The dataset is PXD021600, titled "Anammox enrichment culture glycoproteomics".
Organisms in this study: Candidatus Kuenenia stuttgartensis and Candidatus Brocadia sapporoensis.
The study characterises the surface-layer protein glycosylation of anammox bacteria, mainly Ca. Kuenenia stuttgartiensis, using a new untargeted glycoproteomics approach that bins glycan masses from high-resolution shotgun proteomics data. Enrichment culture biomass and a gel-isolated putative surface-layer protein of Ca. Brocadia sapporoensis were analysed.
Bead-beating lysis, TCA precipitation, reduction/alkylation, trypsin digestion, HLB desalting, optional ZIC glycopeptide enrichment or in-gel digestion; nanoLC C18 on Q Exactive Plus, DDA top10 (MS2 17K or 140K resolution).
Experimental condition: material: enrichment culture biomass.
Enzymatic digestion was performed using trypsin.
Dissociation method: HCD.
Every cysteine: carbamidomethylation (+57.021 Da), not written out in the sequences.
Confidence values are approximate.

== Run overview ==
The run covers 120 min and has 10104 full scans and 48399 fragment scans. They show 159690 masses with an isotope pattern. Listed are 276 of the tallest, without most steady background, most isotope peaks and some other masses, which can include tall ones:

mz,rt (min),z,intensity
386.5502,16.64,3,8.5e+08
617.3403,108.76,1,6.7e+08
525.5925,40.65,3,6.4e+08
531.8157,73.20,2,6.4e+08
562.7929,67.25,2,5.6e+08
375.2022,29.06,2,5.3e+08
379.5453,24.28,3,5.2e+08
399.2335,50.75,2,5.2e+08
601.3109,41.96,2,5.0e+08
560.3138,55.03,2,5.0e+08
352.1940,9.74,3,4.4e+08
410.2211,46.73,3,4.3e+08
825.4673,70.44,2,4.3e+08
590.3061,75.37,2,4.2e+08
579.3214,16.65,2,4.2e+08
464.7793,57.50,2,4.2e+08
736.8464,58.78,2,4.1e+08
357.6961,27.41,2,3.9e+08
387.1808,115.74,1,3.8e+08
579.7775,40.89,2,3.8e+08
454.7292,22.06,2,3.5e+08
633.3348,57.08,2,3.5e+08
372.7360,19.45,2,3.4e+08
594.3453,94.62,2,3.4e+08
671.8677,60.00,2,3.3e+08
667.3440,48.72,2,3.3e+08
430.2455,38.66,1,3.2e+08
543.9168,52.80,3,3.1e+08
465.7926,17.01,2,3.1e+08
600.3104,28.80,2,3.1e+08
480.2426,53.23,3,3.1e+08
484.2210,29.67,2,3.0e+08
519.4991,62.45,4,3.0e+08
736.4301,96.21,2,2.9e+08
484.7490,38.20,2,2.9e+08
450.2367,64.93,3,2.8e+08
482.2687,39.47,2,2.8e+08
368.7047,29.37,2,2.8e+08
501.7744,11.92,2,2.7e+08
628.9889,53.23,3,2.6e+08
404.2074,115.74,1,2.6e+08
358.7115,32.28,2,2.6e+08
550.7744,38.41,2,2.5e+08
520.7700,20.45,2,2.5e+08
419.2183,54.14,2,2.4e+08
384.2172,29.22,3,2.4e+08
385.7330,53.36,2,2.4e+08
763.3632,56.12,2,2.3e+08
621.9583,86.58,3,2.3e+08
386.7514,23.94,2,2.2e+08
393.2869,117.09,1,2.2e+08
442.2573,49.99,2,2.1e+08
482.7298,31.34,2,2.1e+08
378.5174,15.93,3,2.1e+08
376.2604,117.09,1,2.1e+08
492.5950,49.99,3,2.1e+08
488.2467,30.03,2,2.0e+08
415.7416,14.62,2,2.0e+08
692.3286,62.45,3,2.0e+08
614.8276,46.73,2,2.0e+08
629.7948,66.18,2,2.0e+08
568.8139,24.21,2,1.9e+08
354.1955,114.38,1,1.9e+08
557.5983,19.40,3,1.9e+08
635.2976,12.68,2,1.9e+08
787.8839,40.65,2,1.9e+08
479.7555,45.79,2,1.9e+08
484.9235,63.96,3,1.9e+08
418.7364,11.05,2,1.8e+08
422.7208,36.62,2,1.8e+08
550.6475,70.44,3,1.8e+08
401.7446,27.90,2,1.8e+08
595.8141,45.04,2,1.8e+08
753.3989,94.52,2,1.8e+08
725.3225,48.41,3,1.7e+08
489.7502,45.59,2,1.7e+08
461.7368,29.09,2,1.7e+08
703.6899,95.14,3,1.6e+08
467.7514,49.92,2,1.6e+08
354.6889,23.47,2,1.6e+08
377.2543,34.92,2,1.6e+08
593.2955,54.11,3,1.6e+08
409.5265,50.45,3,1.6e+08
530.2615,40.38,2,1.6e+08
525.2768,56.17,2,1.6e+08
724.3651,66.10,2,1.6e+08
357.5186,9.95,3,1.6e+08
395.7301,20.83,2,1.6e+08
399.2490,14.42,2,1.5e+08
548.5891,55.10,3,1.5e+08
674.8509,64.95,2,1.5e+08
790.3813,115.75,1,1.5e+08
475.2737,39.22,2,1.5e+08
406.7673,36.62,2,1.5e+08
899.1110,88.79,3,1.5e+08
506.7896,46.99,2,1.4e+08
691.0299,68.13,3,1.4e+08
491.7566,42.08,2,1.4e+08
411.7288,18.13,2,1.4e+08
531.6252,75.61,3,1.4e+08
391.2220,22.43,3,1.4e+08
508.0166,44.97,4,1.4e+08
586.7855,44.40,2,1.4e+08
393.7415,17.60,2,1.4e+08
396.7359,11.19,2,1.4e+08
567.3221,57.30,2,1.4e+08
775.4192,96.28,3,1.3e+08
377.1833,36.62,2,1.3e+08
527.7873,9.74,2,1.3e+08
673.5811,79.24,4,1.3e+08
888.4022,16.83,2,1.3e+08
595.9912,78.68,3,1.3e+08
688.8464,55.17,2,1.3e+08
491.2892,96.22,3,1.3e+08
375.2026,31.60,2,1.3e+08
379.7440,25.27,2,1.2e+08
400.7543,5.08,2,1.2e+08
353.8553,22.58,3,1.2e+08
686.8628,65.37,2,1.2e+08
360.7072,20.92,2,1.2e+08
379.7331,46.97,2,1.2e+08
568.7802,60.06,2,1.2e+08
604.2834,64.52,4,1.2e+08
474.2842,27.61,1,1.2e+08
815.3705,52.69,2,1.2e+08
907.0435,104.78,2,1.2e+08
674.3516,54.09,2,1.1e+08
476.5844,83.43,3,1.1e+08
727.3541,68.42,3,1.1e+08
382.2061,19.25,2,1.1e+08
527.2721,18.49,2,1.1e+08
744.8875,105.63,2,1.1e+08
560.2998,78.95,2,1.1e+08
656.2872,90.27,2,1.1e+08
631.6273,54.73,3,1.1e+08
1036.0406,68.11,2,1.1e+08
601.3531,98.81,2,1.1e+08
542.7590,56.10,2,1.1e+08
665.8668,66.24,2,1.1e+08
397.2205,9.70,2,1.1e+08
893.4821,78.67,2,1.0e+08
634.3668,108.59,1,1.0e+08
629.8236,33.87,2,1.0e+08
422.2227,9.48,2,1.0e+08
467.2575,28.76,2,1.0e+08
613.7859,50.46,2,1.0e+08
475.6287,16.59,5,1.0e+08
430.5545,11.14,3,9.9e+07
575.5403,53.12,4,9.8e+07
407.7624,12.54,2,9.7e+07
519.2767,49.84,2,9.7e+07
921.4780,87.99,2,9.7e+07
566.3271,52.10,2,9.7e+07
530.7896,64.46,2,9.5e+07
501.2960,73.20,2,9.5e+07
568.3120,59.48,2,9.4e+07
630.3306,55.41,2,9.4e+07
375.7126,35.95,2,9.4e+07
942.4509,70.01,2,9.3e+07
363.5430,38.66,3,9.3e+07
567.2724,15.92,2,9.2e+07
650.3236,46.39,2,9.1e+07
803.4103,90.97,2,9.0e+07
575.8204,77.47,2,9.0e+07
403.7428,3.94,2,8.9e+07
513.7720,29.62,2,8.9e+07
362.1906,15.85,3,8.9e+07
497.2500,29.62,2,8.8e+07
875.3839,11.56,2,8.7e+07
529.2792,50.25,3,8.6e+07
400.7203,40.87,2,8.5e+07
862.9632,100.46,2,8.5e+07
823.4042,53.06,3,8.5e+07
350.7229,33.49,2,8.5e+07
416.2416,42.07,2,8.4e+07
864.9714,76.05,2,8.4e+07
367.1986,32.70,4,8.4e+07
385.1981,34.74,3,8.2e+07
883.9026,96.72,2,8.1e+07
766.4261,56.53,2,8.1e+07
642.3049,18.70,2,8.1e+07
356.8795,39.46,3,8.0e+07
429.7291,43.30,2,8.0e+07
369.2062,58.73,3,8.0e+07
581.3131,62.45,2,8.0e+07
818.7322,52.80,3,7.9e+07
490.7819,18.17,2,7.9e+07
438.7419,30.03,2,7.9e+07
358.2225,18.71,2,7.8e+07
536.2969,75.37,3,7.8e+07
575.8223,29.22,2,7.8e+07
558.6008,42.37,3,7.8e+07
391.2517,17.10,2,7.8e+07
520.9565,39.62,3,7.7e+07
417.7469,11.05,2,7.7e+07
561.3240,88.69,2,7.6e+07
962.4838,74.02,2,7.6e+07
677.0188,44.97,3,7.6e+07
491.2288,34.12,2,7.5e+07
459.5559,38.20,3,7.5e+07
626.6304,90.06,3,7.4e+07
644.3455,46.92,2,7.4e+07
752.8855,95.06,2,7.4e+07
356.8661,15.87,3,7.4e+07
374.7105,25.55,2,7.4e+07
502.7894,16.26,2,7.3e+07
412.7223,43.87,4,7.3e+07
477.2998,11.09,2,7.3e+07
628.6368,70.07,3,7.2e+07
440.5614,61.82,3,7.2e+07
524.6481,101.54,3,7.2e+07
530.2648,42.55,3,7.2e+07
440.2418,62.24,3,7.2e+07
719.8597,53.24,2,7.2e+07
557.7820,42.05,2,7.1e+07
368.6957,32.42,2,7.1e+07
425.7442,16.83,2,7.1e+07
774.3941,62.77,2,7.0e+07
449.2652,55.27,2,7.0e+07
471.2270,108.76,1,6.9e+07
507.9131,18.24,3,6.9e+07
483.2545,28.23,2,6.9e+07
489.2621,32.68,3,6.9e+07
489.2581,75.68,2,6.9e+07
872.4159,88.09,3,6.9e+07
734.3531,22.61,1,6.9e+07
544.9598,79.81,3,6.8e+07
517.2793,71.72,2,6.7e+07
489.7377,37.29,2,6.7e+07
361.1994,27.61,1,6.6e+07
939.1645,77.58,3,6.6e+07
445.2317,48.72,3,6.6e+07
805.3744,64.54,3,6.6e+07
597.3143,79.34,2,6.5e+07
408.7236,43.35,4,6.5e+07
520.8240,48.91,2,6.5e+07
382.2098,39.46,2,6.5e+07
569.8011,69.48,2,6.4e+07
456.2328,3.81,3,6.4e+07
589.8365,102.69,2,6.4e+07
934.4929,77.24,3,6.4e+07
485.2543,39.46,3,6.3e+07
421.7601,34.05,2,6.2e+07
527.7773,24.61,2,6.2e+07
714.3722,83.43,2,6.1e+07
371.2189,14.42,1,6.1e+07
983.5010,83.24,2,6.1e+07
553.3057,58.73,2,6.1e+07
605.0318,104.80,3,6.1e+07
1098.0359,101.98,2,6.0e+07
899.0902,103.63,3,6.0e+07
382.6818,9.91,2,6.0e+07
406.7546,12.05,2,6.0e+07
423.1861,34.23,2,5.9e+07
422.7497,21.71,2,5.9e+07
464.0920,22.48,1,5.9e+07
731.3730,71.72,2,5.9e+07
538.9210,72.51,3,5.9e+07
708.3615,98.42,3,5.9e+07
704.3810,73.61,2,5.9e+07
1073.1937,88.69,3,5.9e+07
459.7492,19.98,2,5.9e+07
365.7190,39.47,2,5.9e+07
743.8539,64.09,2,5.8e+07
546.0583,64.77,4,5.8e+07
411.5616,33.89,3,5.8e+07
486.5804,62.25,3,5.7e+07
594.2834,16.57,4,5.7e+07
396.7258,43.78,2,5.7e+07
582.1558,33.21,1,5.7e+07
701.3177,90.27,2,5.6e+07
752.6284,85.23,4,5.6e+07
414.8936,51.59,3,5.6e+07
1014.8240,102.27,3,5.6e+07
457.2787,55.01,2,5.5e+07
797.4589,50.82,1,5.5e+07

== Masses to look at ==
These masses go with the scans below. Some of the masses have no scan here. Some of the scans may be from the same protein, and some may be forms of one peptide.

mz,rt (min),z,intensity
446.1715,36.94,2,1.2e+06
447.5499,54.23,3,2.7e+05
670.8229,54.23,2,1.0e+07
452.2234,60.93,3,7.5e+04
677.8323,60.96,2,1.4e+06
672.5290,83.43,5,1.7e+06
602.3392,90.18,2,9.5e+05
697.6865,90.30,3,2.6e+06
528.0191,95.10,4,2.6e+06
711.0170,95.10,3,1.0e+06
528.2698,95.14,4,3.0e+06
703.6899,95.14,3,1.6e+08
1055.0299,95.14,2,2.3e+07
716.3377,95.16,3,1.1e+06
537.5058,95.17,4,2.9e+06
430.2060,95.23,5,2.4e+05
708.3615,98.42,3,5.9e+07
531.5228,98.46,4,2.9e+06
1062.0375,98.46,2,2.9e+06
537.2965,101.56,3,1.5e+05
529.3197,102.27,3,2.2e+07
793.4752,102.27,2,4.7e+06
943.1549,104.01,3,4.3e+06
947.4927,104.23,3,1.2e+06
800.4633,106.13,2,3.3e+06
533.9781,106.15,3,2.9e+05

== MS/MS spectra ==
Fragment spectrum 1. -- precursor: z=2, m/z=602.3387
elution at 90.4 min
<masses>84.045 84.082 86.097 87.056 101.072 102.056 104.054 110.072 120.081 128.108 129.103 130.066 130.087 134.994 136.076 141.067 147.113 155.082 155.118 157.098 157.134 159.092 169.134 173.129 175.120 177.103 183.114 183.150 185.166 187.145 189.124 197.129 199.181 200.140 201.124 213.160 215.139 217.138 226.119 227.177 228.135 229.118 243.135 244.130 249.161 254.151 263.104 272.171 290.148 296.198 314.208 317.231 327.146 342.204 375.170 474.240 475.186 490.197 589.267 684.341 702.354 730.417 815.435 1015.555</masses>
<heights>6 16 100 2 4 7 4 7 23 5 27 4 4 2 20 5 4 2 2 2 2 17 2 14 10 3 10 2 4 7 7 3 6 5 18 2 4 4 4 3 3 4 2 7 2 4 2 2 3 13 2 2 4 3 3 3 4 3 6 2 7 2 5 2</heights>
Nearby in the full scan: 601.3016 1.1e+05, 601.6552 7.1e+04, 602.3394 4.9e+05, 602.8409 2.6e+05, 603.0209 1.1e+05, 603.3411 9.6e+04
Matched peaks: -
Proposed peptides: none found

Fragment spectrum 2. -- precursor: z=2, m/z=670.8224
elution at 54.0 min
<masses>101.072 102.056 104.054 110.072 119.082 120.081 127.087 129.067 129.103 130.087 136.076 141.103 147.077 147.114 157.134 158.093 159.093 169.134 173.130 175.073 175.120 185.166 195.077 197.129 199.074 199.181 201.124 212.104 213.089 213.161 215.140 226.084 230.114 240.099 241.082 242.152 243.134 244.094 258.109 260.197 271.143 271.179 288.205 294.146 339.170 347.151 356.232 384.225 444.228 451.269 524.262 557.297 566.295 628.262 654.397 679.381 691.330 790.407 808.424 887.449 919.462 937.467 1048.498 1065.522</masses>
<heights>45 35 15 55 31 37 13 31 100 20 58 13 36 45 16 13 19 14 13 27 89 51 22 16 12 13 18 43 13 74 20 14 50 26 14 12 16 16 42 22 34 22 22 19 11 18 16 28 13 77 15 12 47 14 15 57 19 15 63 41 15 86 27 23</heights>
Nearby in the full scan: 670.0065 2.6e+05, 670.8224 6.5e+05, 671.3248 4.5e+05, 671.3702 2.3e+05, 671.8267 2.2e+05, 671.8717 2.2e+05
Matched peaks: 175.120 y1 | 288.205 y2 | 451.269 y3 | 566.295 y4 | 679.381 y5 | 808.424 y6 | 937.467 y7 | 1065.522 y8 | 175.073 b2 | 158.093 y1-NH3 | 271.179 y2-NH3 | 790.407 y6-H2O | 919.462 y7-H2O | 1048.498 y8-NH3 | 524.262 y8-H2O^2 | 258.109 b3-H2O | 147.077 a2 | 101.072 immonium Q | 102.056 immonium E | 136.076 immonium Y
Proposed peptides:
  SSTQEELDYLR: 99%

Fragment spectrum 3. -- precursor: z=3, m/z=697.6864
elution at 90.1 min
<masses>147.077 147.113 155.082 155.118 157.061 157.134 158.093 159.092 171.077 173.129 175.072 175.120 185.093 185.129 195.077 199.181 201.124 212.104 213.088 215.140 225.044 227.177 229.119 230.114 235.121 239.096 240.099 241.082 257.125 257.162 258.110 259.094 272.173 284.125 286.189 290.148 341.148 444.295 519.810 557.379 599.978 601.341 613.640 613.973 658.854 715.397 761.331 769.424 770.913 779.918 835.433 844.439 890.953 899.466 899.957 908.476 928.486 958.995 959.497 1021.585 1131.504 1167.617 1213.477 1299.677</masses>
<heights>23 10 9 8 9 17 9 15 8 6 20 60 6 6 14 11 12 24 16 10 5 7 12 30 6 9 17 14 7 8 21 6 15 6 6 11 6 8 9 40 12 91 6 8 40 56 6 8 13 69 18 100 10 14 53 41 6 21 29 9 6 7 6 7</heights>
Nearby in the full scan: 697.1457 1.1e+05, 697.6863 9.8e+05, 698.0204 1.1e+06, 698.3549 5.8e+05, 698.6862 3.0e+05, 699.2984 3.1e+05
Matched peaks: 175.120 y1 | 444.295 y4 | 557.379 y5 | 769.424 y7 | 519.810 y9^2 | 601.341 y10^2 | 658.854 y11^2 | 715.397 y12^2 | 779.918 y13^2 | 844.439 y14^2 | 908.476 y15^2 | 958.995 y16^2 | 175.072 b2 | 158.093 y1-NH3 | 257.162 y2-NH3 | 1021.585 y9-NH3 | 1299.677 y11-NH3 | 770.913 y13-H2O^2 | 835.433 y14-H2O^2 | 899.466 y15-H2O^2 | 899.957 y15-NH3^2 | 157.061 b2-H2O | 258.110 b3-H2O | 147.077 a2 | 201.124 int. LD-CO | 212.104 int. TQ-H2O | 229.119 int. LD | 230.114 int. TQ | 241.082 int. EE-H2O | 259.094 int. EE | 959.497 y16^2 13C
Proposed peptides:
  SSTQEELDYLRD(-18.01)DLGLVR: 45%
  SSTQEELDYLRDD(-18.01)LGLVR: 45%
Too few site-determining ions to place the modification firmly.

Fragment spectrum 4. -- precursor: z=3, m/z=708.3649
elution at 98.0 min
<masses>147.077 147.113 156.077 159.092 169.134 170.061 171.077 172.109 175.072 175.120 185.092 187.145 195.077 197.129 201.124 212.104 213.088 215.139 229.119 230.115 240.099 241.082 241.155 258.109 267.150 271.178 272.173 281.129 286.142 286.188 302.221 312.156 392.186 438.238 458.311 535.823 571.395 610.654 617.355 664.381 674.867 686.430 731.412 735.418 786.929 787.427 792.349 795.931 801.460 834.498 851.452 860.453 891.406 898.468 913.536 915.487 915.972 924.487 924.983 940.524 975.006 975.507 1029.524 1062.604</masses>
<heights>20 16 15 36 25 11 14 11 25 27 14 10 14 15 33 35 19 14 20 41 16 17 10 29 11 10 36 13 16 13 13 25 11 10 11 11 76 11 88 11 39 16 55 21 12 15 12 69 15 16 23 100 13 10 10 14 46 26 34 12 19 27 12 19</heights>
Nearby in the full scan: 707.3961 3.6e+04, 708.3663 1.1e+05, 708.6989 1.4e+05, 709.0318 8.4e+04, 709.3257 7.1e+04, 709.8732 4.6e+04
Matched peaks: 458.311 y4 | 571.395 y5 | 686.430 y6 | 801.460 y7 | 535.823 y9^2 | 617.355 y10^2 | 674.867 y11^2 | 731.412 y12^2 | 795.931 y13^2 | 860.453 y14^2 | 924.487 y15^2 | 975.006 y16^2 | 175.072 b2 | 172.109 y1-NH3 | 271.178 y2-NH3 | 940.524 y8-NH3 | 786.929 y13-H2O^2 | 787.427 y13-NH3^2 | 851.452 y14-H2O^2 | 915.487 y15-H2O^2 | 915.972 y15-NH3^2 | 258.109 b3-H2O | 147.077 a2 | 201.124 int. LD-CO | 212.104 int. TQ-H2O | 229.119 int. LD | 230.115 int. TQ | 286.142 int. DLG | 392.186 int. LDY | 924.983 y15^2 13C | 975.507 y16^2 13C
Proposed peptides:
  SSTQEELDYLRDDLGLVR(+14.02): 80%

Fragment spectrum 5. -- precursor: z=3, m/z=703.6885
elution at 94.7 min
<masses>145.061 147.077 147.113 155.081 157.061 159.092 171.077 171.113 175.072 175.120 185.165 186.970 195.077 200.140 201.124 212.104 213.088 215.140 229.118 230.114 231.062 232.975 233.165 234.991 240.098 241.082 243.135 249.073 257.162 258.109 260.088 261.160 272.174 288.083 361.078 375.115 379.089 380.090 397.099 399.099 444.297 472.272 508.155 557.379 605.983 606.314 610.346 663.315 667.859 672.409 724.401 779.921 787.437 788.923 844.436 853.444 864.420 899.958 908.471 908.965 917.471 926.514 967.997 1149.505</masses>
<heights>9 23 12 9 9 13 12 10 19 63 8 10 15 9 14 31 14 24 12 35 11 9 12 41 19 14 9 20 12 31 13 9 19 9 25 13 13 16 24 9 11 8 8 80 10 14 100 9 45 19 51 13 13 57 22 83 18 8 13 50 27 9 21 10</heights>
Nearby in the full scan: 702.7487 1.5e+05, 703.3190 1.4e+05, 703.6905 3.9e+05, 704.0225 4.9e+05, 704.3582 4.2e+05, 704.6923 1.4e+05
Matched peaks: 175.120 y1 | 444.297 y4 | 557.379 y5 | 672.409 y6 | 787.437 y7 | 472.272 y8^2 | 610.346 y10^2 | 667.859 y11^2 | 724.401 y12^2 | 788.923 y13^2 | 853.444 y14^2 | 917.471 y15^2 | 967.997 y16^2 | 175.072 b2 | 257.162 y2-NH3 | 926.514 y8-NH3 | 779.921 y13-H2O^2 | 844.436 y14-H2O^2 | 908.471 y15-H2O^2 | 908.965 y15-NH3^2 | 157.061 b2-H2O | 258.109 b3-H2O | 1149.505 b10-NH3 | 147.077 a2 | 171.113 int. LG | 201.124 int. LD-CO | 212.104 int. TQ-H2O | 215.140 int. EL-CO | 229.118 int. LD | 230.114 int. TQ | 231.062 int. DD | 243.135 int. EL
Proposed peptides:
  SSTQEELDYLRDDLGLVR: 99%

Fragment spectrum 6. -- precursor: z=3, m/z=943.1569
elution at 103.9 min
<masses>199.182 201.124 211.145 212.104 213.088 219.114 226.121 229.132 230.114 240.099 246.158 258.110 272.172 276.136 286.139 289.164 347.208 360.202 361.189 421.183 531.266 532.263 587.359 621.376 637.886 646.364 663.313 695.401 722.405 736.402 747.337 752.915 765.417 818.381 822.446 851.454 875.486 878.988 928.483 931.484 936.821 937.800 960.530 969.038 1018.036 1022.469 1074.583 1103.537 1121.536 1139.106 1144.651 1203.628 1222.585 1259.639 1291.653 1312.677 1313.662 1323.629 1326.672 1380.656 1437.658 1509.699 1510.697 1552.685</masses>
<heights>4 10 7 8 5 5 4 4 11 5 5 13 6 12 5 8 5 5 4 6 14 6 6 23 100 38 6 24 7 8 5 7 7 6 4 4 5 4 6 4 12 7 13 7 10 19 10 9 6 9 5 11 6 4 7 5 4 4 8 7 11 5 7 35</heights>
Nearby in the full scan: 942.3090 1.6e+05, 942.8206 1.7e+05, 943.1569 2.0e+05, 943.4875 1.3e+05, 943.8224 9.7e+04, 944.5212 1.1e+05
Matched peaks: 246.158 y2 | 621.376 y5 | 736.402 y6 | 637.886 y11^2 | 695.401 y12^2 | 752.915 y13^2 | 969.038 y16^2 | 1437.658 b12 | 1552.685 b13 | 1103.537 b19^2 | 1326.672 b23^2 | 229.132 y2-NH3 | 875.486 y7-NH3 | 1144.651 y10-NH3 | 822.446 y14-NH3^2 | 878.988 y15-NH3^2 | 960.530 y16-NH3^2 | 1018.036 y17-NH3^2 | 1074.583 y18-NH3^2 | 1139.106 y19-NH3^2 | 1203.628 y20-NH3^2 | 258.110 b3-H2O | 936.821 precursor-H2O^3 | 212.104 int. TQ-H2O | 230.114 int. TQ | 286.139 int. DLG
Proposed peptides:
  SSTQEELDYLRDDLGLVRDYLVAR picked at isotope +1: 90%

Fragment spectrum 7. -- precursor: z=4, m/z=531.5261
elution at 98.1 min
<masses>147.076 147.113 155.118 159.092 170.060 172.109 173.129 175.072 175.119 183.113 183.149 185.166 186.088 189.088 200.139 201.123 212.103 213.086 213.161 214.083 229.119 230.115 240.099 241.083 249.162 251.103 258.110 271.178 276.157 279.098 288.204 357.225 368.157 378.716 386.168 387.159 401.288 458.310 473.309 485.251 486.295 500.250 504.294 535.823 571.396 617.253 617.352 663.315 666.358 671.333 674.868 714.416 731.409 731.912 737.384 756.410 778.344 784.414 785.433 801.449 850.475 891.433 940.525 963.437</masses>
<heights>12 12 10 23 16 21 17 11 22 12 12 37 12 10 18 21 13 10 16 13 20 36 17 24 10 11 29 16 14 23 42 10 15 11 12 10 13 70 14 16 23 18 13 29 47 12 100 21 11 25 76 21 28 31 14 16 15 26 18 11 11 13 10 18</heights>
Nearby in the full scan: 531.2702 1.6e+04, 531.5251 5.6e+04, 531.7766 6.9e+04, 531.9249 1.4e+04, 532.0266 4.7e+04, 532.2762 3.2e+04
Compared with scan 5, the neutral mass is about 14.03 Da heavier. Shared peaks include that scan's b2. Shifted by that mass, divided by the ion's charge: scan 5's y10^2 to 617.352, y11^2 to 674.868, y12^2 to 731.409.
Matched peaks: 288.204 y2 | 401.288 y3 | 458.310 y4 | 571.396 y5 | 801.449 y7 | 535.823 y9^2 | 617.352 y10^2 | 674.868 y11^2 | 731.409 y12^2 | 175.072 b2 | 172.109 y1-NH3 | 271.178 y2-NH3 | 940.525 y8-NH3 | 666.358 y11-NH3^2 | 258.110 b3-H2O | 386.168 b4-H2O | 147.076 a2 | 185.166 int. LV-CO | 189.088 int. ST | 201.123 int. LD-CO | 212.103 int. TQ-H2O | 213.161 int. LV | 229.119 int. LD | 230.115 int. TQ | 251.103 int. DY-CO | 279.098 int. DY | 500.250 int. LRDD | 731.912 y12^2 13C
Proposed peptides:
  SSTQEELDYLRDDLGLVR(+14.02): 80%

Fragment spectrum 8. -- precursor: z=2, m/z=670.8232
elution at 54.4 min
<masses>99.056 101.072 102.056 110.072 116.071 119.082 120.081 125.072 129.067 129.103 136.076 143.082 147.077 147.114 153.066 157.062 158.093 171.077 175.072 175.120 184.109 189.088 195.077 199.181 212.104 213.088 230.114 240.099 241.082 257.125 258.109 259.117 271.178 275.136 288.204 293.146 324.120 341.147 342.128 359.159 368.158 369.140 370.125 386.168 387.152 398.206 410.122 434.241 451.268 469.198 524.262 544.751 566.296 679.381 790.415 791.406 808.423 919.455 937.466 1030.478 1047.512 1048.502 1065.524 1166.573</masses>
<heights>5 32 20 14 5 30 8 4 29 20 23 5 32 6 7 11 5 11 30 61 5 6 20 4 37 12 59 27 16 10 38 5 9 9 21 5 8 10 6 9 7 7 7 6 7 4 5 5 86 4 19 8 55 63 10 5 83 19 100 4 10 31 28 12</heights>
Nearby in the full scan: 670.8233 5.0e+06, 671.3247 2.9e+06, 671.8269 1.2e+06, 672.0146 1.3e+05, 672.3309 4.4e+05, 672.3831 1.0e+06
Same precursor as scan 2 and at about the same time. Shared peaks include scan 2's y1, y2, y3, y4, y5, y6, y7 and y8.
Matched peaks: 175.120 y1 | 288.204 y2 | 451.268 y3 | 566.296 y4 | 679.381 y5 | 808.423 y6 | 937.466 y7 | 1065.524 y8 | 1166.573 y9 | 175.072 b2 | 158.093 y1-NH3 | 271.178 y2-NH3 | 434.241 y3-NH3 | 790.415 y6-H2O | 919.455 y7-H2O | 1047.512 y8-H2O | 1048.502 y8-NH3 | 524.262 y8-H2O^2 | 157.062 b2-H2O | 258.109 b3-H2O | 386.168 b4-H2O | 387.152 b4-NH3 | 147.077 a2 | 171.077 int. ST-H2O | 189.088 int. ST | 212.104 int. TQ-H2O | 230.114 int. TQ | 341.147 int. TQE-H2O | 359.159 int. TQE | 101.072 immonium Q | 102.056 immonium E | 136.076 immonium Y
Proposed peptides:
  SSTQEELDYLR: 99%

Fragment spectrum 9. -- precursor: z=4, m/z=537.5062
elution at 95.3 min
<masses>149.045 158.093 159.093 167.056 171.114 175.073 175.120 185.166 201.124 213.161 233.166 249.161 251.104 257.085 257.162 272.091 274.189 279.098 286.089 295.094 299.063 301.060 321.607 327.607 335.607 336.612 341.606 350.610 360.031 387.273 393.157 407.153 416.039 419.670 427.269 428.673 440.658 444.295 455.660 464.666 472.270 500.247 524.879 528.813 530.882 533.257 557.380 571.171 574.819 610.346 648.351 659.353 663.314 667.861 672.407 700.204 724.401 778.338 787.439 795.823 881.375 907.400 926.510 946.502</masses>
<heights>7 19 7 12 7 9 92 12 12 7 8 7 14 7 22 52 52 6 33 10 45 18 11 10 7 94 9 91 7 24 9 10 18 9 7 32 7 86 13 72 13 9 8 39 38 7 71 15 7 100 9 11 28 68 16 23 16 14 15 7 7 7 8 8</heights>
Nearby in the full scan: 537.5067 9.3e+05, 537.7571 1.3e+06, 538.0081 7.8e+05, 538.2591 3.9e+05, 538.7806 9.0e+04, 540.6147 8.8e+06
Against scan 5, this peptide measures about 37.95 Da heavier. The peaks in common include scan 5's y4, y5, y6, y7, y8^2, y10^2, y11^2 and y12^2.
Matched peaks: 175.120 y1 | 274.189 y2 | 387.273 y3 | 444.295 y4 | 557.380 y5 | 672.407 y6 | 787.439 y7 | 472.270 y8^2 | 528.813 y9^2 | 610.346 y10^2 | 667.861 y11^2 | 724.401 y12^2 | 175.073 b2 | 571.171 b5 | 795.823 b13^2 | 158.093 y1-NH3 | 257.162 y2-NH3 | 427.269 y4-NH3 | 926.510 y8-NH3 | 659.353 y11-NH3^2 | 171.114 int. LG | 185.166 int. LV-CO | 213.161 int. LV | 251.104 int. DY-CO | 279.098 int. DY | 500.247 int. LRDD
Proposed peptides:
  SSTQEELDYLRDDLGLVR + a calcium ion in place of two protons (+37.947 Da) (site open): 90%

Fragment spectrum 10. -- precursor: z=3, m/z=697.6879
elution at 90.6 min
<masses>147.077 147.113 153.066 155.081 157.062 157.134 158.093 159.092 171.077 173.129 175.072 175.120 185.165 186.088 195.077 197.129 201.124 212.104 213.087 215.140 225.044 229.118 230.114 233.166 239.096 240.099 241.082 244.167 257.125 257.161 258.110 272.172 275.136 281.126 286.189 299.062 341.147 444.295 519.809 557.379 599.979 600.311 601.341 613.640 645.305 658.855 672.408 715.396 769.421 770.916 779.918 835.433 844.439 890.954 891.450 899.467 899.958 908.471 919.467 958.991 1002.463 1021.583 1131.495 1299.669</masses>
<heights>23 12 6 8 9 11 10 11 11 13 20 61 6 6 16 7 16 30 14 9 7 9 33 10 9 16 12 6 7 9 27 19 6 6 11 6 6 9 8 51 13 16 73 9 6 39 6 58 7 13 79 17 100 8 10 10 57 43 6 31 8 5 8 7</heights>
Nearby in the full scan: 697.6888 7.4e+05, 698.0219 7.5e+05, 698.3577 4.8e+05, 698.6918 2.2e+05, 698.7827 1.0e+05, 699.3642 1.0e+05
Against scan 5, this peptide measures about 18.00 Da lighter. The peaks in common include scan 5's b2, y1, y4, y5 and y6. Moved by the same mass, divided by the ion's charge: that scan's y7 to 769.421, y10^2 to 601.341, y11^2 to 658.855, y12^2 to 715.396, y13^2 to 779.918.
Matched peaks: 175.120 y1 | 444.295 y4 | 557.379 y5 | 672.408 y6 | 769.421 y7 | 519.809 y9^2 | 601.341 y10^2 | 658.855 y11^2 | 715.396 y12^2 | 779.918 y13^2 | 844.439 y14^2 | 908.471 y15^2 | 958.991 y16^2 | 175.072 b2 | 158.093 y1-NH3 | 257.161 y2-NH3 | 1021.583 y9-NH3 | 1299.669 y11-NH3 | 770.916 y13-H2O^2 | 835.433 y14-H2O^2 | 899.467 y15-H2O^2 | 899.958 y15-NH3^2 | 157.062 b2-H2O | 258.110 b3-H2O | 147.077 a2 | 201.124 int. LD-CO | 212.104 int. TQ-H2O | 229.118 int. LD | 230.114 int. TQ
Proposed peptides:
  SSTQEELDYLRD(-18.01)DLGLVR: 80%
  SSTQEELDYLRDD(-18.01)LGLVR: 5%
Too few site-determining ions to place the modification firmly.

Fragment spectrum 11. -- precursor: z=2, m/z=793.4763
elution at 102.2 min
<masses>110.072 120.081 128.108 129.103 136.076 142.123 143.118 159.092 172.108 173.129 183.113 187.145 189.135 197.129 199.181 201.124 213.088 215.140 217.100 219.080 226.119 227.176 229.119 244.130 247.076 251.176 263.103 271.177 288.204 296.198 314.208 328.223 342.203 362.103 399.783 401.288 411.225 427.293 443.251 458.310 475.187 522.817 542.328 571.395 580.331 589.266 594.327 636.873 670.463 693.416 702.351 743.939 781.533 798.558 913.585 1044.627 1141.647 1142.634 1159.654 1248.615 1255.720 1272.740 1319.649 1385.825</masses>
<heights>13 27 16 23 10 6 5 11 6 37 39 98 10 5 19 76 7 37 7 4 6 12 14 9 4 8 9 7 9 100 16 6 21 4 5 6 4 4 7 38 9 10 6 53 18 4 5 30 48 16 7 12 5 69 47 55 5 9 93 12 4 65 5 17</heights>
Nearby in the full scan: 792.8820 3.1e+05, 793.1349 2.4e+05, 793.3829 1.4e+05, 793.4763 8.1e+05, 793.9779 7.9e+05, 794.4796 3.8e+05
Matched peaks: 189.135 y1 | 288.204 y2 | 401.288 y3 | 458.310 y4 | 571.395 y5 | 670.463 y6 | 798.558 y7 | 399.783 y7^2 | 913.585 y8 | 1044.627 y9 | 522.817 y9^2 | 1159.654 y10 | 580.331 y10^2 | 1272.740 y11 | 636.873 y11^2 | 1385.825 y12 | 693.416 y12^2 | 743.939 y13^2 | 201.124 b2 | 314.208 b3 | 427.293 b4 | 172.108 y1-NH3 | 271.177 y2-NH3 | 781.533 y7-NH3 | 1141.647 y10-H2O | 1142.634 y10-NH3 | 1255.720 y11-NH3 | 183.113 b2-H2O | 296.198 b3-H2O | 173.129 a2 | 187.145 int. TI-CO | 197.129 int. TI-H2O | 199.181 int. IL-CO | 215.140 int. TI | 219.080 int. DM-CO | 227.176 int. IL | 229.119 int. LD | 244.130 int. DK | 247.076 int. DM | 328.223 int. TIL | 342.203 int. ILD | 362.103 int. DMD | 443.251 int. TILD | 475.187 int. LDMD
Proposed peptides:
  VTILDMDKVLGLVR(+14.02): 90%

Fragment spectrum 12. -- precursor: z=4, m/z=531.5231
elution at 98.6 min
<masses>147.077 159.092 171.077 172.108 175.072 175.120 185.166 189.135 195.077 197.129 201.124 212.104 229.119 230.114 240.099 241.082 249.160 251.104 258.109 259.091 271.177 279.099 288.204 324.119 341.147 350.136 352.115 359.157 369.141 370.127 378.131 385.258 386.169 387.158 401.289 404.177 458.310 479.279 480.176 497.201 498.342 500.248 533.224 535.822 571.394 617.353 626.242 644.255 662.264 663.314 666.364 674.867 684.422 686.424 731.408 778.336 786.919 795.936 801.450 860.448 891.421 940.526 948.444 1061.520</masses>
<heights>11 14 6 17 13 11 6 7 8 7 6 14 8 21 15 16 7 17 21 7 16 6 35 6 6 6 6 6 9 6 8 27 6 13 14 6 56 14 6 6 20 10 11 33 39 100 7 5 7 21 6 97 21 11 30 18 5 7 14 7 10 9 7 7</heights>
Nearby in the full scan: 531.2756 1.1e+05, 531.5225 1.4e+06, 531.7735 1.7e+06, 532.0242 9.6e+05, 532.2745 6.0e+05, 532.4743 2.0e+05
Compared with scan 5, the neutral mass is about 14.02 Da heavier. Shared peaks include that scan's b2. Moved by the same mass: that scan's y1 to 189.135, y4 to 458.310, y5 to 571.394, y6 to 686.424, y7 to 801.450.
Matched peaks: 189.135 y1 | 288.204 y2 | 401.289 y3 | 458.310 y4 | 571.394 y5 | 686.424 y6 | 801.450 y7 | 479.279 y8^2 | 535.822 y9^2 | 617.353 y10^2 | 674.867 y11^2 | 731.408 y12^2 | 795.936 y13^2 | 860.448 y14^2 | 175.072 b2 | 404.177 b4 | 533.224 b5 | 662.264 b6 | 172.108 y1-NH3 | 271.177 y2-NH3 | 940.526 y8-NH3 | 786.919 y13-H2O^2 | 258.109 b3-H2O | 386.169 b4-H2O | 644.255 b6-H2O | 147.077 a2 | 201.124 int. LD-CO | 212.104 int. TQ-H2O | 229.119 int. LD | 230.114 int. TQ | 241.082 int. EE-H2O | 251.104 int. DY-CO | 259.091 int. EE | 279.099 int. DY | 341.147 int. TQE-H2O | 359.157 int. TQE | 500.248 int. LRDD
Proposed peptides:
  SSTQEELDYLRDDLGLVR(+14.02): 90%

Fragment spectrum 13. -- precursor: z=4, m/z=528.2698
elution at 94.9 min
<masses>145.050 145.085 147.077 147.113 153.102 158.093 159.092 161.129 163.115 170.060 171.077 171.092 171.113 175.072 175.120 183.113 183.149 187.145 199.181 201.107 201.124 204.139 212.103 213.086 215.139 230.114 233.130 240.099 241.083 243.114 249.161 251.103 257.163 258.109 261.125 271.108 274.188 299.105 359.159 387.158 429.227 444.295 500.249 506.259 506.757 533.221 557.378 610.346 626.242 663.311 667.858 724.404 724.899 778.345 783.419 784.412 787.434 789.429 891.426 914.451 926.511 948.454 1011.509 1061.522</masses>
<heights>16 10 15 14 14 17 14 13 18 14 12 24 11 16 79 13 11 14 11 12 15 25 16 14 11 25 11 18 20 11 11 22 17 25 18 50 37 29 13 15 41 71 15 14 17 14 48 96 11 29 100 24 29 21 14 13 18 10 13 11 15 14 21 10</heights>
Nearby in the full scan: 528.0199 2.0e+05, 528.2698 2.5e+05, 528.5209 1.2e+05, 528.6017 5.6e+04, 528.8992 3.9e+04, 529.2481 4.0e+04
Matched peaks: 175.120 y1 | 274.188 y2 | 444.295 y4 | 557.378 y5 | 787.434 y7 | 610.346 y10^2 | 667.858 y11^2 | 724.404 y12^2 | 1011.509 y17^2 | 506.259 y17^4 | 175.072 b2 | 533.221 b5 | 158.093 y1-NH3 | 257.163 y2-NH3 | 926.511 y8-NH3 | 258.109 b3-H2O | 387.158 b4-NH3 | 147.077 a2 | 171.113 int. LG | 212.103 int. TQ-H2O | 230.114 int. TQ | 359.159 int. TQE | 500.249 int. LRDD
Proposed peptides:
  SSTQEELDYLRDDLGLVR picked at isotope +1: 99%

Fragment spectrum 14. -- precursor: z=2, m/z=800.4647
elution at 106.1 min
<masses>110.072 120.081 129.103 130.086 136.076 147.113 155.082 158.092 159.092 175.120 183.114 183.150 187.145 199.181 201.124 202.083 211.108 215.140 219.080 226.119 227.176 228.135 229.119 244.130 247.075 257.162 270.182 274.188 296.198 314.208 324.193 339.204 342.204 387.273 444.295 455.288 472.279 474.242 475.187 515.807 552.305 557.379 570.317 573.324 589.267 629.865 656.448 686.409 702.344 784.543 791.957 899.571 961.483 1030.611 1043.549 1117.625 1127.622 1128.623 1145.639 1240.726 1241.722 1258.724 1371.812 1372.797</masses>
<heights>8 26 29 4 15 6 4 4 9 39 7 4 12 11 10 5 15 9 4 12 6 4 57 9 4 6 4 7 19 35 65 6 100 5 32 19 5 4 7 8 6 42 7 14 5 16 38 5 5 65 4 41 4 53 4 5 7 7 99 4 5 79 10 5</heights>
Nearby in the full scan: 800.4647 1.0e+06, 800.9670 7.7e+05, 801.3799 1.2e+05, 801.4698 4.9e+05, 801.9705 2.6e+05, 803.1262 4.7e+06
Matched peaks: 175.120 y1 | 274.188 y2 | 387.273 y3 | 444.295 y4 | 557.379 y5 | 656.448 y6 | 784.543 y7 | 899.571 y8 | 1030.611 y9 | 515.807 y9^2 | 1145.639 y10 | 573.324 y10^2 | 1258.724 y11 | 629.865 y11^2 | 1371.812 y12 | 686.409 y12^2 | 229.119 b2 | 342.204 b3 | 455.288 b4 | 570.317 b5 | 1043.549 b9 | 158.092 y1-NH3 | 257.162 y2-NH3 | 1127.622 y10-H2O | 211.108 b2-H2O | 324.193 b3-H2O | 552.305 b5-H2O | 201.124 a2 | 314.208 a3 | 791.957 precursor-NH3^2 | 187.145 int. TI-CO | 199.181 int. IL-CO | 215.140 int. TI | 219.080 int. DM-CO | 227.176 int. IL | 244.130 int. DK | 247.075 int. DM | 270.182 int. VLG | 474.242 int. MDKV | 475.187 int. LDMD | 1128.623 y10-H2O 13C
Proposed peptides:
  (+27.99)-VTILDMDKVLGLVR: 85%
  VT(+27.99)ILDMDKVLGLVR: 5%
Too few site-determining ions to place the modification firmly.

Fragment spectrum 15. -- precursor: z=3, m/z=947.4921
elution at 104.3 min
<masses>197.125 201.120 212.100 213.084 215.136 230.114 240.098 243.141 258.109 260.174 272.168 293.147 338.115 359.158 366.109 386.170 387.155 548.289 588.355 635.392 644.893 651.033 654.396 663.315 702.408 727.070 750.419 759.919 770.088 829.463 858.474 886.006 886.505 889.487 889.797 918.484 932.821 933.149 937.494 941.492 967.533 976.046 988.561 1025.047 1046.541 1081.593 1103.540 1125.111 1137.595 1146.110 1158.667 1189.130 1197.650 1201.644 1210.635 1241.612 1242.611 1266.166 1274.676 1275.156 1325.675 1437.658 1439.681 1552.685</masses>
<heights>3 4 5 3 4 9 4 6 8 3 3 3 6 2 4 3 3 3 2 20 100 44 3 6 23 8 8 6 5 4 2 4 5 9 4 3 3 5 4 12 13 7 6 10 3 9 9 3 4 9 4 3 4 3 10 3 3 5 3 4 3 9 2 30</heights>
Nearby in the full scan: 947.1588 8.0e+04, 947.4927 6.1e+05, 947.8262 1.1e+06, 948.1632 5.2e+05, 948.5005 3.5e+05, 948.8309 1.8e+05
Matched peaks: 260.174 y2 | 635.392 y5 | 750.419 y6 | 588.355 y10^2 | 644.893 y11^2 | 702.408 y12^2 | 759.919 y13^2 | 976.046 y16^2 | 918.484 y23^3 | 1437.658 b12 | 1552.685 b13 | 1103.540 b19^2 | 1241.612 b21^2 | 889.487 y7-NH3 | 988.561 y8-NH3 | 1158.667 y10-NH3 | 829.463 y14-NH3^2 | 886.006 y15-NH3^2 | 967.533 y16-NH3^2 | 1025.047 y17-NH3^2 | 1081.593 y18-NH3^2 | 1146.110 y19-NH3^2 | 1210.635 y20-NH3^2 | 258.109 b3-H2O | 386.170 b4-H2O | 387.155 b4-NH3 | 941.492 precursor-H2O^3 | 230.114 int. TQ | 359.158 int. TQE | 548.289 int. DYLR | 886.505 y15-NH3^2 13C
Proposed peptides:
  SSTQEELDYLRDDLGLVRDYLVAR(+14.02): 40%

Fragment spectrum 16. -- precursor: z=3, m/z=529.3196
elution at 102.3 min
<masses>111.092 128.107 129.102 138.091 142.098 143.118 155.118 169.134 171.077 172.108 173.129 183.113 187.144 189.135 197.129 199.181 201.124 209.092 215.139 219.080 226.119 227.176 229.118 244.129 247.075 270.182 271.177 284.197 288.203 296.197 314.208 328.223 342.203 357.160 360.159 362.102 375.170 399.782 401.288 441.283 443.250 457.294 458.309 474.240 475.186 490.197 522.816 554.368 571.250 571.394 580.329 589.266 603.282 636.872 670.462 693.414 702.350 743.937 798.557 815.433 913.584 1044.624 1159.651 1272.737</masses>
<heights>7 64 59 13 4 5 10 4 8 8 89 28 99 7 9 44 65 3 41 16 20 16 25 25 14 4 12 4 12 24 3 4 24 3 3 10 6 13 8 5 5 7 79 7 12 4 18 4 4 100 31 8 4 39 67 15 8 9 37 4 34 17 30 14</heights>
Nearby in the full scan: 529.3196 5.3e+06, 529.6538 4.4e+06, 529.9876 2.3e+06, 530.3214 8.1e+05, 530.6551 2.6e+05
Same neutral mass as scan 11, in a different charge state and at about the same time. Recurring here: that scan's y9, y9^2, y10, y10^2, y11, y11^2, y12^2 and y13^2.
Matched peaks: 189.135 y1 | 288.203 y2 | 401.288 y3 | 458.309 y4 | 571.394 y5 | 670.462 y6 | 798.557 y7 | 399.782 y7^2 | 913.584 y8 | 457.294 y8^2 | 1044.624 y9 | 522.816 y9^2 | 1159.651 y10 | 580.329 y10^2 | 1272.737 y11 | 636.872 y11^2 | 693.414 y12^2 | 743.937 y13^2 | 201.124 b2 | 314.208 b3 | 172.108 y1-NH3 | 271.177 y2-NH3 | 441.283 y4-NH3 | 554.368 y5-NH3 | 183.113 b2-H2O | 296.197 b3-H2O | 173.129 a2 | 187.144 int. TI-CO | 197.129 int. TI-H2O | 199.181 int. IL-CO | 215.139 int. TI | 219.080 int. DM-CO | 227.176 int. IL | 229.118 int. LD | 244.129 int. DK | 247.075 int. DM | 270.182 int. VLG | 284.197 int. LGL | 328.223 int. TIL | 342.203 int. ILD | 360.159 int. LDM | 362.102 int. DMD | 375.170 int. MDK | 443.250 int. TILD | 474.240 int. MDKV | 475.186 int. LDMD | 490.197 int. DMDK
Proposed peptides:
  VTILDMDKVLGLVR(+14.02): 90%

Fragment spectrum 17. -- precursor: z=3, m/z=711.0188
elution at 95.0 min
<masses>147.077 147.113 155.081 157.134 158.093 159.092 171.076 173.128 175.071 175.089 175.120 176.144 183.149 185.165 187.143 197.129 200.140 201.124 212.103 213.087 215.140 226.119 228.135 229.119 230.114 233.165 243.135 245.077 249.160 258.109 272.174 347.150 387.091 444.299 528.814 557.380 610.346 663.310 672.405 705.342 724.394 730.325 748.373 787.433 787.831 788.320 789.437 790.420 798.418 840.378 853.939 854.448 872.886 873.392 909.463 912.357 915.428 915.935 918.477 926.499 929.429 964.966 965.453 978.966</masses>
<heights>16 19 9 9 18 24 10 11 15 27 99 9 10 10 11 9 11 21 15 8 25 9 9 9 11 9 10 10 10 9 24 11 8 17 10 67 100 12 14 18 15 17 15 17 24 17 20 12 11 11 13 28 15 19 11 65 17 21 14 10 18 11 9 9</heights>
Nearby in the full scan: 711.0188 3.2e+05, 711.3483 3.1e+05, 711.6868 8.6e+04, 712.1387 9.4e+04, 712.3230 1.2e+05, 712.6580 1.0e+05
Against scan 5, the neutral mass is about 21.99 Da heavier. The peaks in common include scan 5's b2, y1, y4, y5, y6, y7, y10^2 and y12^2.
Matched peaks: 175.120 y1 | 444.299 y4 | 557.380 y5 | 672.405 y6 | 787.433 y7 | 528.814 y9^2 | 610.346 y10^2 | 724.394 y12^2 | 175.071 b2 | 912.357 b8 | 730.325 b12^2 | 787.831 b13^2 | 872.886 b15^2 | 929.429 b16^2 | 978.966 b17^2 | 158.093 y1-NH3 | 926.499 y8-NH3 | 258.109 b3-H2O | 147.077 a2 | 705.342 precursor-NH3^3 | 201.124 int. LD-CO | 212.103 int. TQ-H2O | 215.140 int. EL-CO | 229.119 int. LD | 230.114 int. TQ | 243.135 int. EL | 873.392 b15^2 13C
Proposed peptides:
  SSTQEELDYLRDDLGLVR + a sodium ion in place of a proton (+21.982 Da) (site open): 90%

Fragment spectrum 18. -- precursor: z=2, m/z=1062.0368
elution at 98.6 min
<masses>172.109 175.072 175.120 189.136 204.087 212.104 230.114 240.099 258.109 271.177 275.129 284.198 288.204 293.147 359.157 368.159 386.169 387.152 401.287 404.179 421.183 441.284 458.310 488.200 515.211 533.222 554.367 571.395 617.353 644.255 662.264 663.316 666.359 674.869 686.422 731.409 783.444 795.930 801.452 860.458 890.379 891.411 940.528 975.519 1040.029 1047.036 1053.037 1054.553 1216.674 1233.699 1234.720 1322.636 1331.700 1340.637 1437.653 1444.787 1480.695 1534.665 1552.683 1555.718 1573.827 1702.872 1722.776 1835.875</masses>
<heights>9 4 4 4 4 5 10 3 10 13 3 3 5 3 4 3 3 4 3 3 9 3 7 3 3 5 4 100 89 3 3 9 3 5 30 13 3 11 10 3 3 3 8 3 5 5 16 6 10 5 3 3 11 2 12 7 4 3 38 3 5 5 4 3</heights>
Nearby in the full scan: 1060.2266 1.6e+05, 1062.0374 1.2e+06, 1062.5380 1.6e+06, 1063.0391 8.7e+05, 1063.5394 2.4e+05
The same neutral mass as scan 12, at another charge and at about the same time. The peaks in common include that scan's y5, y6, y7, y10^2, y11^2, y12^2, y13^2 and y14^2.
Matched peaks: 189.136 y1 | 288.204 y2 | 401.287 y3 | 458.310 y4 | 571.395 y5 | 686.422 y6 | 801.452 y7 | 1233.699 y10 | 617.353 y10^2 | 674.869 y11^2 | 731.409 y12^2 | 795.930 y13^2 | 860.458 y14^2 | 175.072 b2 | 404.179 b4 | 533.222 b5 | 662.264 b6 | 890.379 b8 | 1322.636 b11 | 1437.653 b12 | 1552.683 b13 | 1722.776 b15 | 1835.875 b16 | 172.109 y1-NH3 | 271.177 y2-NH3 | 441.284 y4-NH3 | 554.367 y5-NH3 | 783.444 y7-H2O | 940.528 y8-NH3 | 1216.674 y10-NH3 | 1331.700 y11-NH3 | 666.359 y11-NH3^2 | 1444.787 y12-NH3 | 1573.827 y13-NH3 | 1702.872 y14-NH3 | 258.109 b3-H2O | 386.169 b4-H2O | 387.152 b4-NH3 | 515.211 b5-H2O | 644.255 b6-H2O | 1534.665 b13-H2O | 1053.037 precursor-H2O^2 | 212.104 int. TQ-H2O | 230.114 int. TQ | 284.198 int. LGL | 359.157 int. TQE | 488.200 int. TQEE
Proposed peptides:
  SSTQEELDYLRDDLGLVR(+14.02): 90%

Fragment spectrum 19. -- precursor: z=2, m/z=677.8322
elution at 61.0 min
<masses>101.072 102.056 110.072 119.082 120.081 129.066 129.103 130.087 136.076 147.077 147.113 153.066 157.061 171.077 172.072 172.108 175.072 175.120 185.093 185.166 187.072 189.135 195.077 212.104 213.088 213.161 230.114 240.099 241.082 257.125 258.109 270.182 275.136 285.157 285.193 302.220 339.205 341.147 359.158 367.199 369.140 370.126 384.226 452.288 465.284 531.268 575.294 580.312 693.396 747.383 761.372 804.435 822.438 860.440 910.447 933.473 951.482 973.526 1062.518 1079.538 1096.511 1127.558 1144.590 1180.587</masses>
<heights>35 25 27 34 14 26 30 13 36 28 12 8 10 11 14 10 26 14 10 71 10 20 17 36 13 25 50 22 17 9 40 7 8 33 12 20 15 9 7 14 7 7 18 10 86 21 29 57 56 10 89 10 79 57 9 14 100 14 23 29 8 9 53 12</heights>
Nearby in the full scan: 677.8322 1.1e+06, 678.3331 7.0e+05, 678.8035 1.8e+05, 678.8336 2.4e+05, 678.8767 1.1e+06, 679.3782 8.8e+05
Against scan 8, this peptide measures about 14.02 Da heavier. The peaks in common include scan 8's b2. Moved by the same mass: scan 8's y1 to 189.135, y2 to 302.220, y3 to 465.284, y4 to 580.312, y5 to 693.396.
Matched peaks: 189.135 y1 | 302.220 y2 | 465.284 y3 | 580.312 y4 | 693.396 y5 | 822.438 y6 | 951.482 y7 | 1079.538 y8 | 1180.587 y9 | 175.072 b2 | 172.108 y1-NH3 | 285.193 y2-NH3 | 804.435 y6-H2O | 933.473 y7-H2O | 1062.518 y8-NH3 | 531.268 y8-H2O^2 | 157.061 b2-H2O | 258.109 b3-H2O | 147.077 a2 | 212.104 int. TQ-H2O | 230.114 int. TQ | 341.147 int. TQE-H2O | 359.158 int. TQE | 101.072 immonium Q | 102.056 immonium E | 136.076 immonium Y
Proposed peptides:
  SSTQEELDYLR(+14.02): 90%

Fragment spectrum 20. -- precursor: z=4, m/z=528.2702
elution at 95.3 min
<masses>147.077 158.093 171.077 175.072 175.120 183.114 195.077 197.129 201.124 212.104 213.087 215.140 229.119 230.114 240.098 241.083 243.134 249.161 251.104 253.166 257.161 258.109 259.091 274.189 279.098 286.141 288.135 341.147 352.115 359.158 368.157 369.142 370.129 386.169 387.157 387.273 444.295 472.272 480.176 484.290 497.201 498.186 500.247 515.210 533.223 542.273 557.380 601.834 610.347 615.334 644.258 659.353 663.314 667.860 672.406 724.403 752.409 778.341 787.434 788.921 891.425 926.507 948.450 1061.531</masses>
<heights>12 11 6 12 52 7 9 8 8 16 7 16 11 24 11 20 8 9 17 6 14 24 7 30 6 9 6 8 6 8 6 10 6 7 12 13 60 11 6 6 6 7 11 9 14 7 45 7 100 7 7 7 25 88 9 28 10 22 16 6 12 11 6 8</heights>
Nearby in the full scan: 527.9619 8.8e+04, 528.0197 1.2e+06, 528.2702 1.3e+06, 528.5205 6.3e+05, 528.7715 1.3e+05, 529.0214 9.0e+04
Matched peaks: 175.120 y1 | 274.189 y2 | 387.273 y3 | 444.295 y4 | 557.380 y5 | 672.406 y6 | 787.434 y7 | 472.272 y8^2 | 610.347 y10^2 | 667.860 y11^2 | 724.403 y12^2 | 788.921 y13^2 | 175.072 b2 | 533.223 b5 | 158.093 y1-NH3 | 257.161 y2-NH3 | 926.507 y8-NH3 | 601.834 y10-NH3^2 | 659.353 y11-NH3^2 | 258.109 b3-H2O | 386.169 b4-H2O | 515.210 b5-H2O | 644.258 b6-H2O | 147.077 a2 | 201.124 int. LD-CO | 212.104 int. TQ-H2O | 215.140 int. EL-CO | 229.119 int. LD | 230.114 int. TQ | 241.083 int. EE-H2O | 243.134 int. EL | 251.104 int. DY-CO | 259.091 int. EE | 279.098 int. DY | 286.141 int. DLG | 341.147 int. TQE-H2O | 359.158 int. TQE | 500.247 int. LRDD
Proposed peptides:
  SSTQEELDYLRDDLGLVR picked at isotope +1: 99%

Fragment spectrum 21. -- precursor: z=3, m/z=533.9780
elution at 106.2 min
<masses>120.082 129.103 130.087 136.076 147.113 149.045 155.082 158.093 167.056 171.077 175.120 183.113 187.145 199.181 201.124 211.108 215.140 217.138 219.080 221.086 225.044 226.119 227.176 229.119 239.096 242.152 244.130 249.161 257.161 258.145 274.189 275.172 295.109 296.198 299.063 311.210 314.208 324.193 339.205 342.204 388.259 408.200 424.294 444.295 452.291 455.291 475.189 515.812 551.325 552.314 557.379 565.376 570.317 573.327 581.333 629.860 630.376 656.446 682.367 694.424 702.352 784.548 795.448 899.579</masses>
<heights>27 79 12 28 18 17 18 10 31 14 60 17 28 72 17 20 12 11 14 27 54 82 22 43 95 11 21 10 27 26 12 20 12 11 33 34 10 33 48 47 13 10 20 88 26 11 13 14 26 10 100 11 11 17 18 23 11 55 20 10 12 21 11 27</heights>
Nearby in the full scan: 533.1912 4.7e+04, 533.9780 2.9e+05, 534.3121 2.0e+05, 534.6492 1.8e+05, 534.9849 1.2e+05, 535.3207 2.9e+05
Same neutral mass as scan 14, in a different charge state and at about the same time. Recurring here: that scan's y4, y5, y6, y7, y8, y9^2, y10^2 and y11^2.
Matched peaks: 175.120 y1 | 274.189 y2 | 444.295 y4 | 557.379 y5 | 656.446 y6 | 784.548 y7 | 899.579 y8 | 515.812 y9^2 | 573.327 y10^2 | 629.860 y11^2 | 229.119 b2 | 342.204 b3 | 455.291 b4 | 570.317 b5 | 158.093 y1-NH3 | 257.161 y2-NH3 | 211.108 b2-H2O | 324.193 b3-H2O | 552.314 b5-H2O | 201.124 a2 | 314.208 a3 | 475.189 int. LDMD
Proposed peptides:
  (+27.99)-VTILDMDKVLGLVR: 85%

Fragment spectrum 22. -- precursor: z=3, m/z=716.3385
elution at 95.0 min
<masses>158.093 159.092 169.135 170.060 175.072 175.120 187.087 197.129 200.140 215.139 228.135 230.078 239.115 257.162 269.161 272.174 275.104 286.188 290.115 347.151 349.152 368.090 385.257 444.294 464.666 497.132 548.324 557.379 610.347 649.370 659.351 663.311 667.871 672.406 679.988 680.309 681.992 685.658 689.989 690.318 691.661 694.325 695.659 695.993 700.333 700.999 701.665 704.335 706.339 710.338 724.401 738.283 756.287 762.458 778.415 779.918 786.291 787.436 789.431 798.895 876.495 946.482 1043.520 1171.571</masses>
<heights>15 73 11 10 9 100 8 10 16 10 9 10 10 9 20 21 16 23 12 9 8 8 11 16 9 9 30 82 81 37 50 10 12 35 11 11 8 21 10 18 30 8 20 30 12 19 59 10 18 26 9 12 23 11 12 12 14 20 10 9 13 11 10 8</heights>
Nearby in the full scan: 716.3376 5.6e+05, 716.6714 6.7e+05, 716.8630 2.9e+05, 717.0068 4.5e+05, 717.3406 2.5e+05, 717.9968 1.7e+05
Matched peaks: 175.120 y1 | 444.294 y4 | 557.379 y5 | 672.406 y6 | 787.436 y7 | 610.347 y10^2 | 724.401 y12^2 | 175.072 b2 | 158.093 y1-NH3 | 257.162 y2-NH3 | 659.351 y11-NH3^2 | 779.918 y13-H2O^2 | 710.338 precursor-H2O^3
Proposed peptides:
  SSTQEELDYLRDDLGLVR, carrying a calcium ion in place of two protons (+37.947 Da) at an undetermined site: 40%

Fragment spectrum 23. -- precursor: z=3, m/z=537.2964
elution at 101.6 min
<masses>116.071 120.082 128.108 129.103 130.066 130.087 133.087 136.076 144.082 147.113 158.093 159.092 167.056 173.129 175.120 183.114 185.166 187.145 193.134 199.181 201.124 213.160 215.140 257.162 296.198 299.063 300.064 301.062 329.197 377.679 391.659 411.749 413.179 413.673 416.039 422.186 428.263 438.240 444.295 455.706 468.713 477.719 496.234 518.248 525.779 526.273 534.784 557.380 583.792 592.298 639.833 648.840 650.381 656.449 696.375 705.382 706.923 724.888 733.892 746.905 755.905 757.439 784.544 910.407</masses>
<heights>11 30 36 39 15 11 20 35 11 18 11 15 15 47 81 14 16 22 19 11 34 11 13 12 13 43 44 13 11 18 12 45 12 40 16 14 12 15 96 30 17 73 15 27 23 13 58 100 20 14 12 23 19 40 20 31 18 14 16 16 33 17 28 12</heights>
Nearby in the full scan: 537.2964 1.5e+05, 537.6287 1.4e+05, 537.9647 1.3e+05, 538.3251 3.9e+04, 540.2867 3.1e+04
Against scan 14, this peptide measures about 9.95 Da heavier. Recurring here: scan 14's y1, y4, y5, y6 and y7.
Matched peaks: 175.120 y1 | 444.295 y4 | 557.380 y5 | 656.449 y6 | 784.544 y7 | 534.784 y9^2 | 592.298 y10^2 | 648.840 y11^2 | 705.382 y12^2 | 755.905 y13^2 | 201.124 b2 | 477.719 b8^2 | 583.792 b10^2 | 158.093 y1-NH3 | 257.162 y2-NH3 | 525.779 y9-H2O^2 | 526.273 y9-NH3^2 | 639.833 y11-H2O^2 | 696.375 y12-H2O^2 | 746.905 y13-H2O^2 | 183.114 b2-H2O | 296.198 b3-H2O | 468.713 b8-H2O^2 | 518.248 b9-H2O^2 | 173.129 a2 | 185.166 int. VL-CO | 187.145 int. TI-CO | 213.160 int. VL | 215.140 int. TI
Proposed peptides:
  VTILDMDKVLGLVR + a calcium ion in place of two protons (+37.947 Da) (site open): 90%

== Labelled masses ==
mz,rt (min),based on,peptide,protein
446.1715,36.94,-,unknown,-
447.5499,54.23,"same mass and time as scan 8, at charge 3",SSTQEELDYLR,kuste2859
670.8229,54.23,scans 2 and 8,SSTQEELDYLR,kuste2859
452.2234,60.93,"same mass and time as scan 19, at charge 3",SSTQEELDYLR(+14.02),kuste2859
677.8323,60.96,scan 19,SSTQEELDYLR(+14.02),kuste2859
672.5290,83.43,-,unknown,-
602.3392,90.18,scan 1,unknown,-
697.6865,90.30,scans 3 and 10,SSTQEELDYLRD(-18.01)DLGLVR (site uncertain),kuste2859
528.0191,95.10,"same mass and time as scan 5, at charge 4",SSTQEELDYLRDDLGLVR,kuste2859
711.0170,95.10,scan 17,SSTQEELDYLRDDLGLVR + a sodium ion in place of a proton (+21.982 Da) (site open),kuste2859
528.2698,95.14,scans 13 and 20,SSTQEELDYLRDDLGLVR picked at isotope +1,kuste2859
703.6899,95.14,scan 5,SSTQEELDYLRDDLGLVR,kuste2859
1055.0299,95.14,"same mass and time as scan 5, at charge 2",SSTQEELDYLRDDLGLVR,kuste2859
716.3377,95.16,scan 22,"SSTQEELDYLRDDLGLVR, carrying a calcium ion in place of two protons (+37.947 Da) at an undetermined site (only a guess)","kuste2859, if the peptide is right"
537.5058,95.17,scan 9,"SSTQEELDYLRDDLGLVR and a calcium ion in place of two protons (+37.947 Da), position not fixed by the fragments",kuste2859
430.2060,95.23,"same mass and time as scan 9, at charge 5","SSTQEELDYLRDDLGLVR plus a calcium ion in place of two protons (+37.947 Da), site not determined",kuste2859
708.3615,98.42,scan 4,SSTQEELDYLRDDLGLVR(+14.02) (uncertain),"kuste2859, if the peptide is right"
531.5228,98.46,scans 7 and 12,SSTQEELDYLRDDLGLVR(+14.02),kuste2859
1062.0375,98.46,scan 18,SSTQEELDYLRDDLGLVR(+14.02),kuste2859
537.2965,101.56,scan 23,"VTILDMDKVLGLVR, carrying a calcium ion in place of two protons (+37.947 Da) at an undetermined site",kuste2859
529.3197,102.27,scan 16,VTILDMDKVLGLVR(+14.02),kuste2859
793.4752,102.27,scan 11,VTILDMDKVLGLVR(+14.02),kuste2859
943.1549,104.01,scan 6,SSTQEELDYLRDDLGLVRDYLVAR picked at isotope +1,kuste2859
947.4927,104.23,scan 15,SSTQEELDYLRDDLGLVRDYLVAR(+14.02) (only a guess),"kuste2859, if the peptide is right"
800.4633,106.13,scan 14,(+27.99)-VTILDMDKVLGLVR (site uncertain),kuste2859
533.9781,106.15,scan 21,(+27.99)-VTILDMDKVLGLVR,kuste2859

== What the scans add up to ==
- Scans 2, 3, 5, 6, 8, 9, 10, 11, 12, 13, 14, 16, 17, 18, 19, 20, 21 and 23: 4 peptides of Hydrazine synthase subunit beta (kuste2859, Q1Q0T4, Kuenenia stuttgartiensis). These scans cover residues 312-349 of its 386 residues. Scans 4, 7, 15 and 22 may belong here too.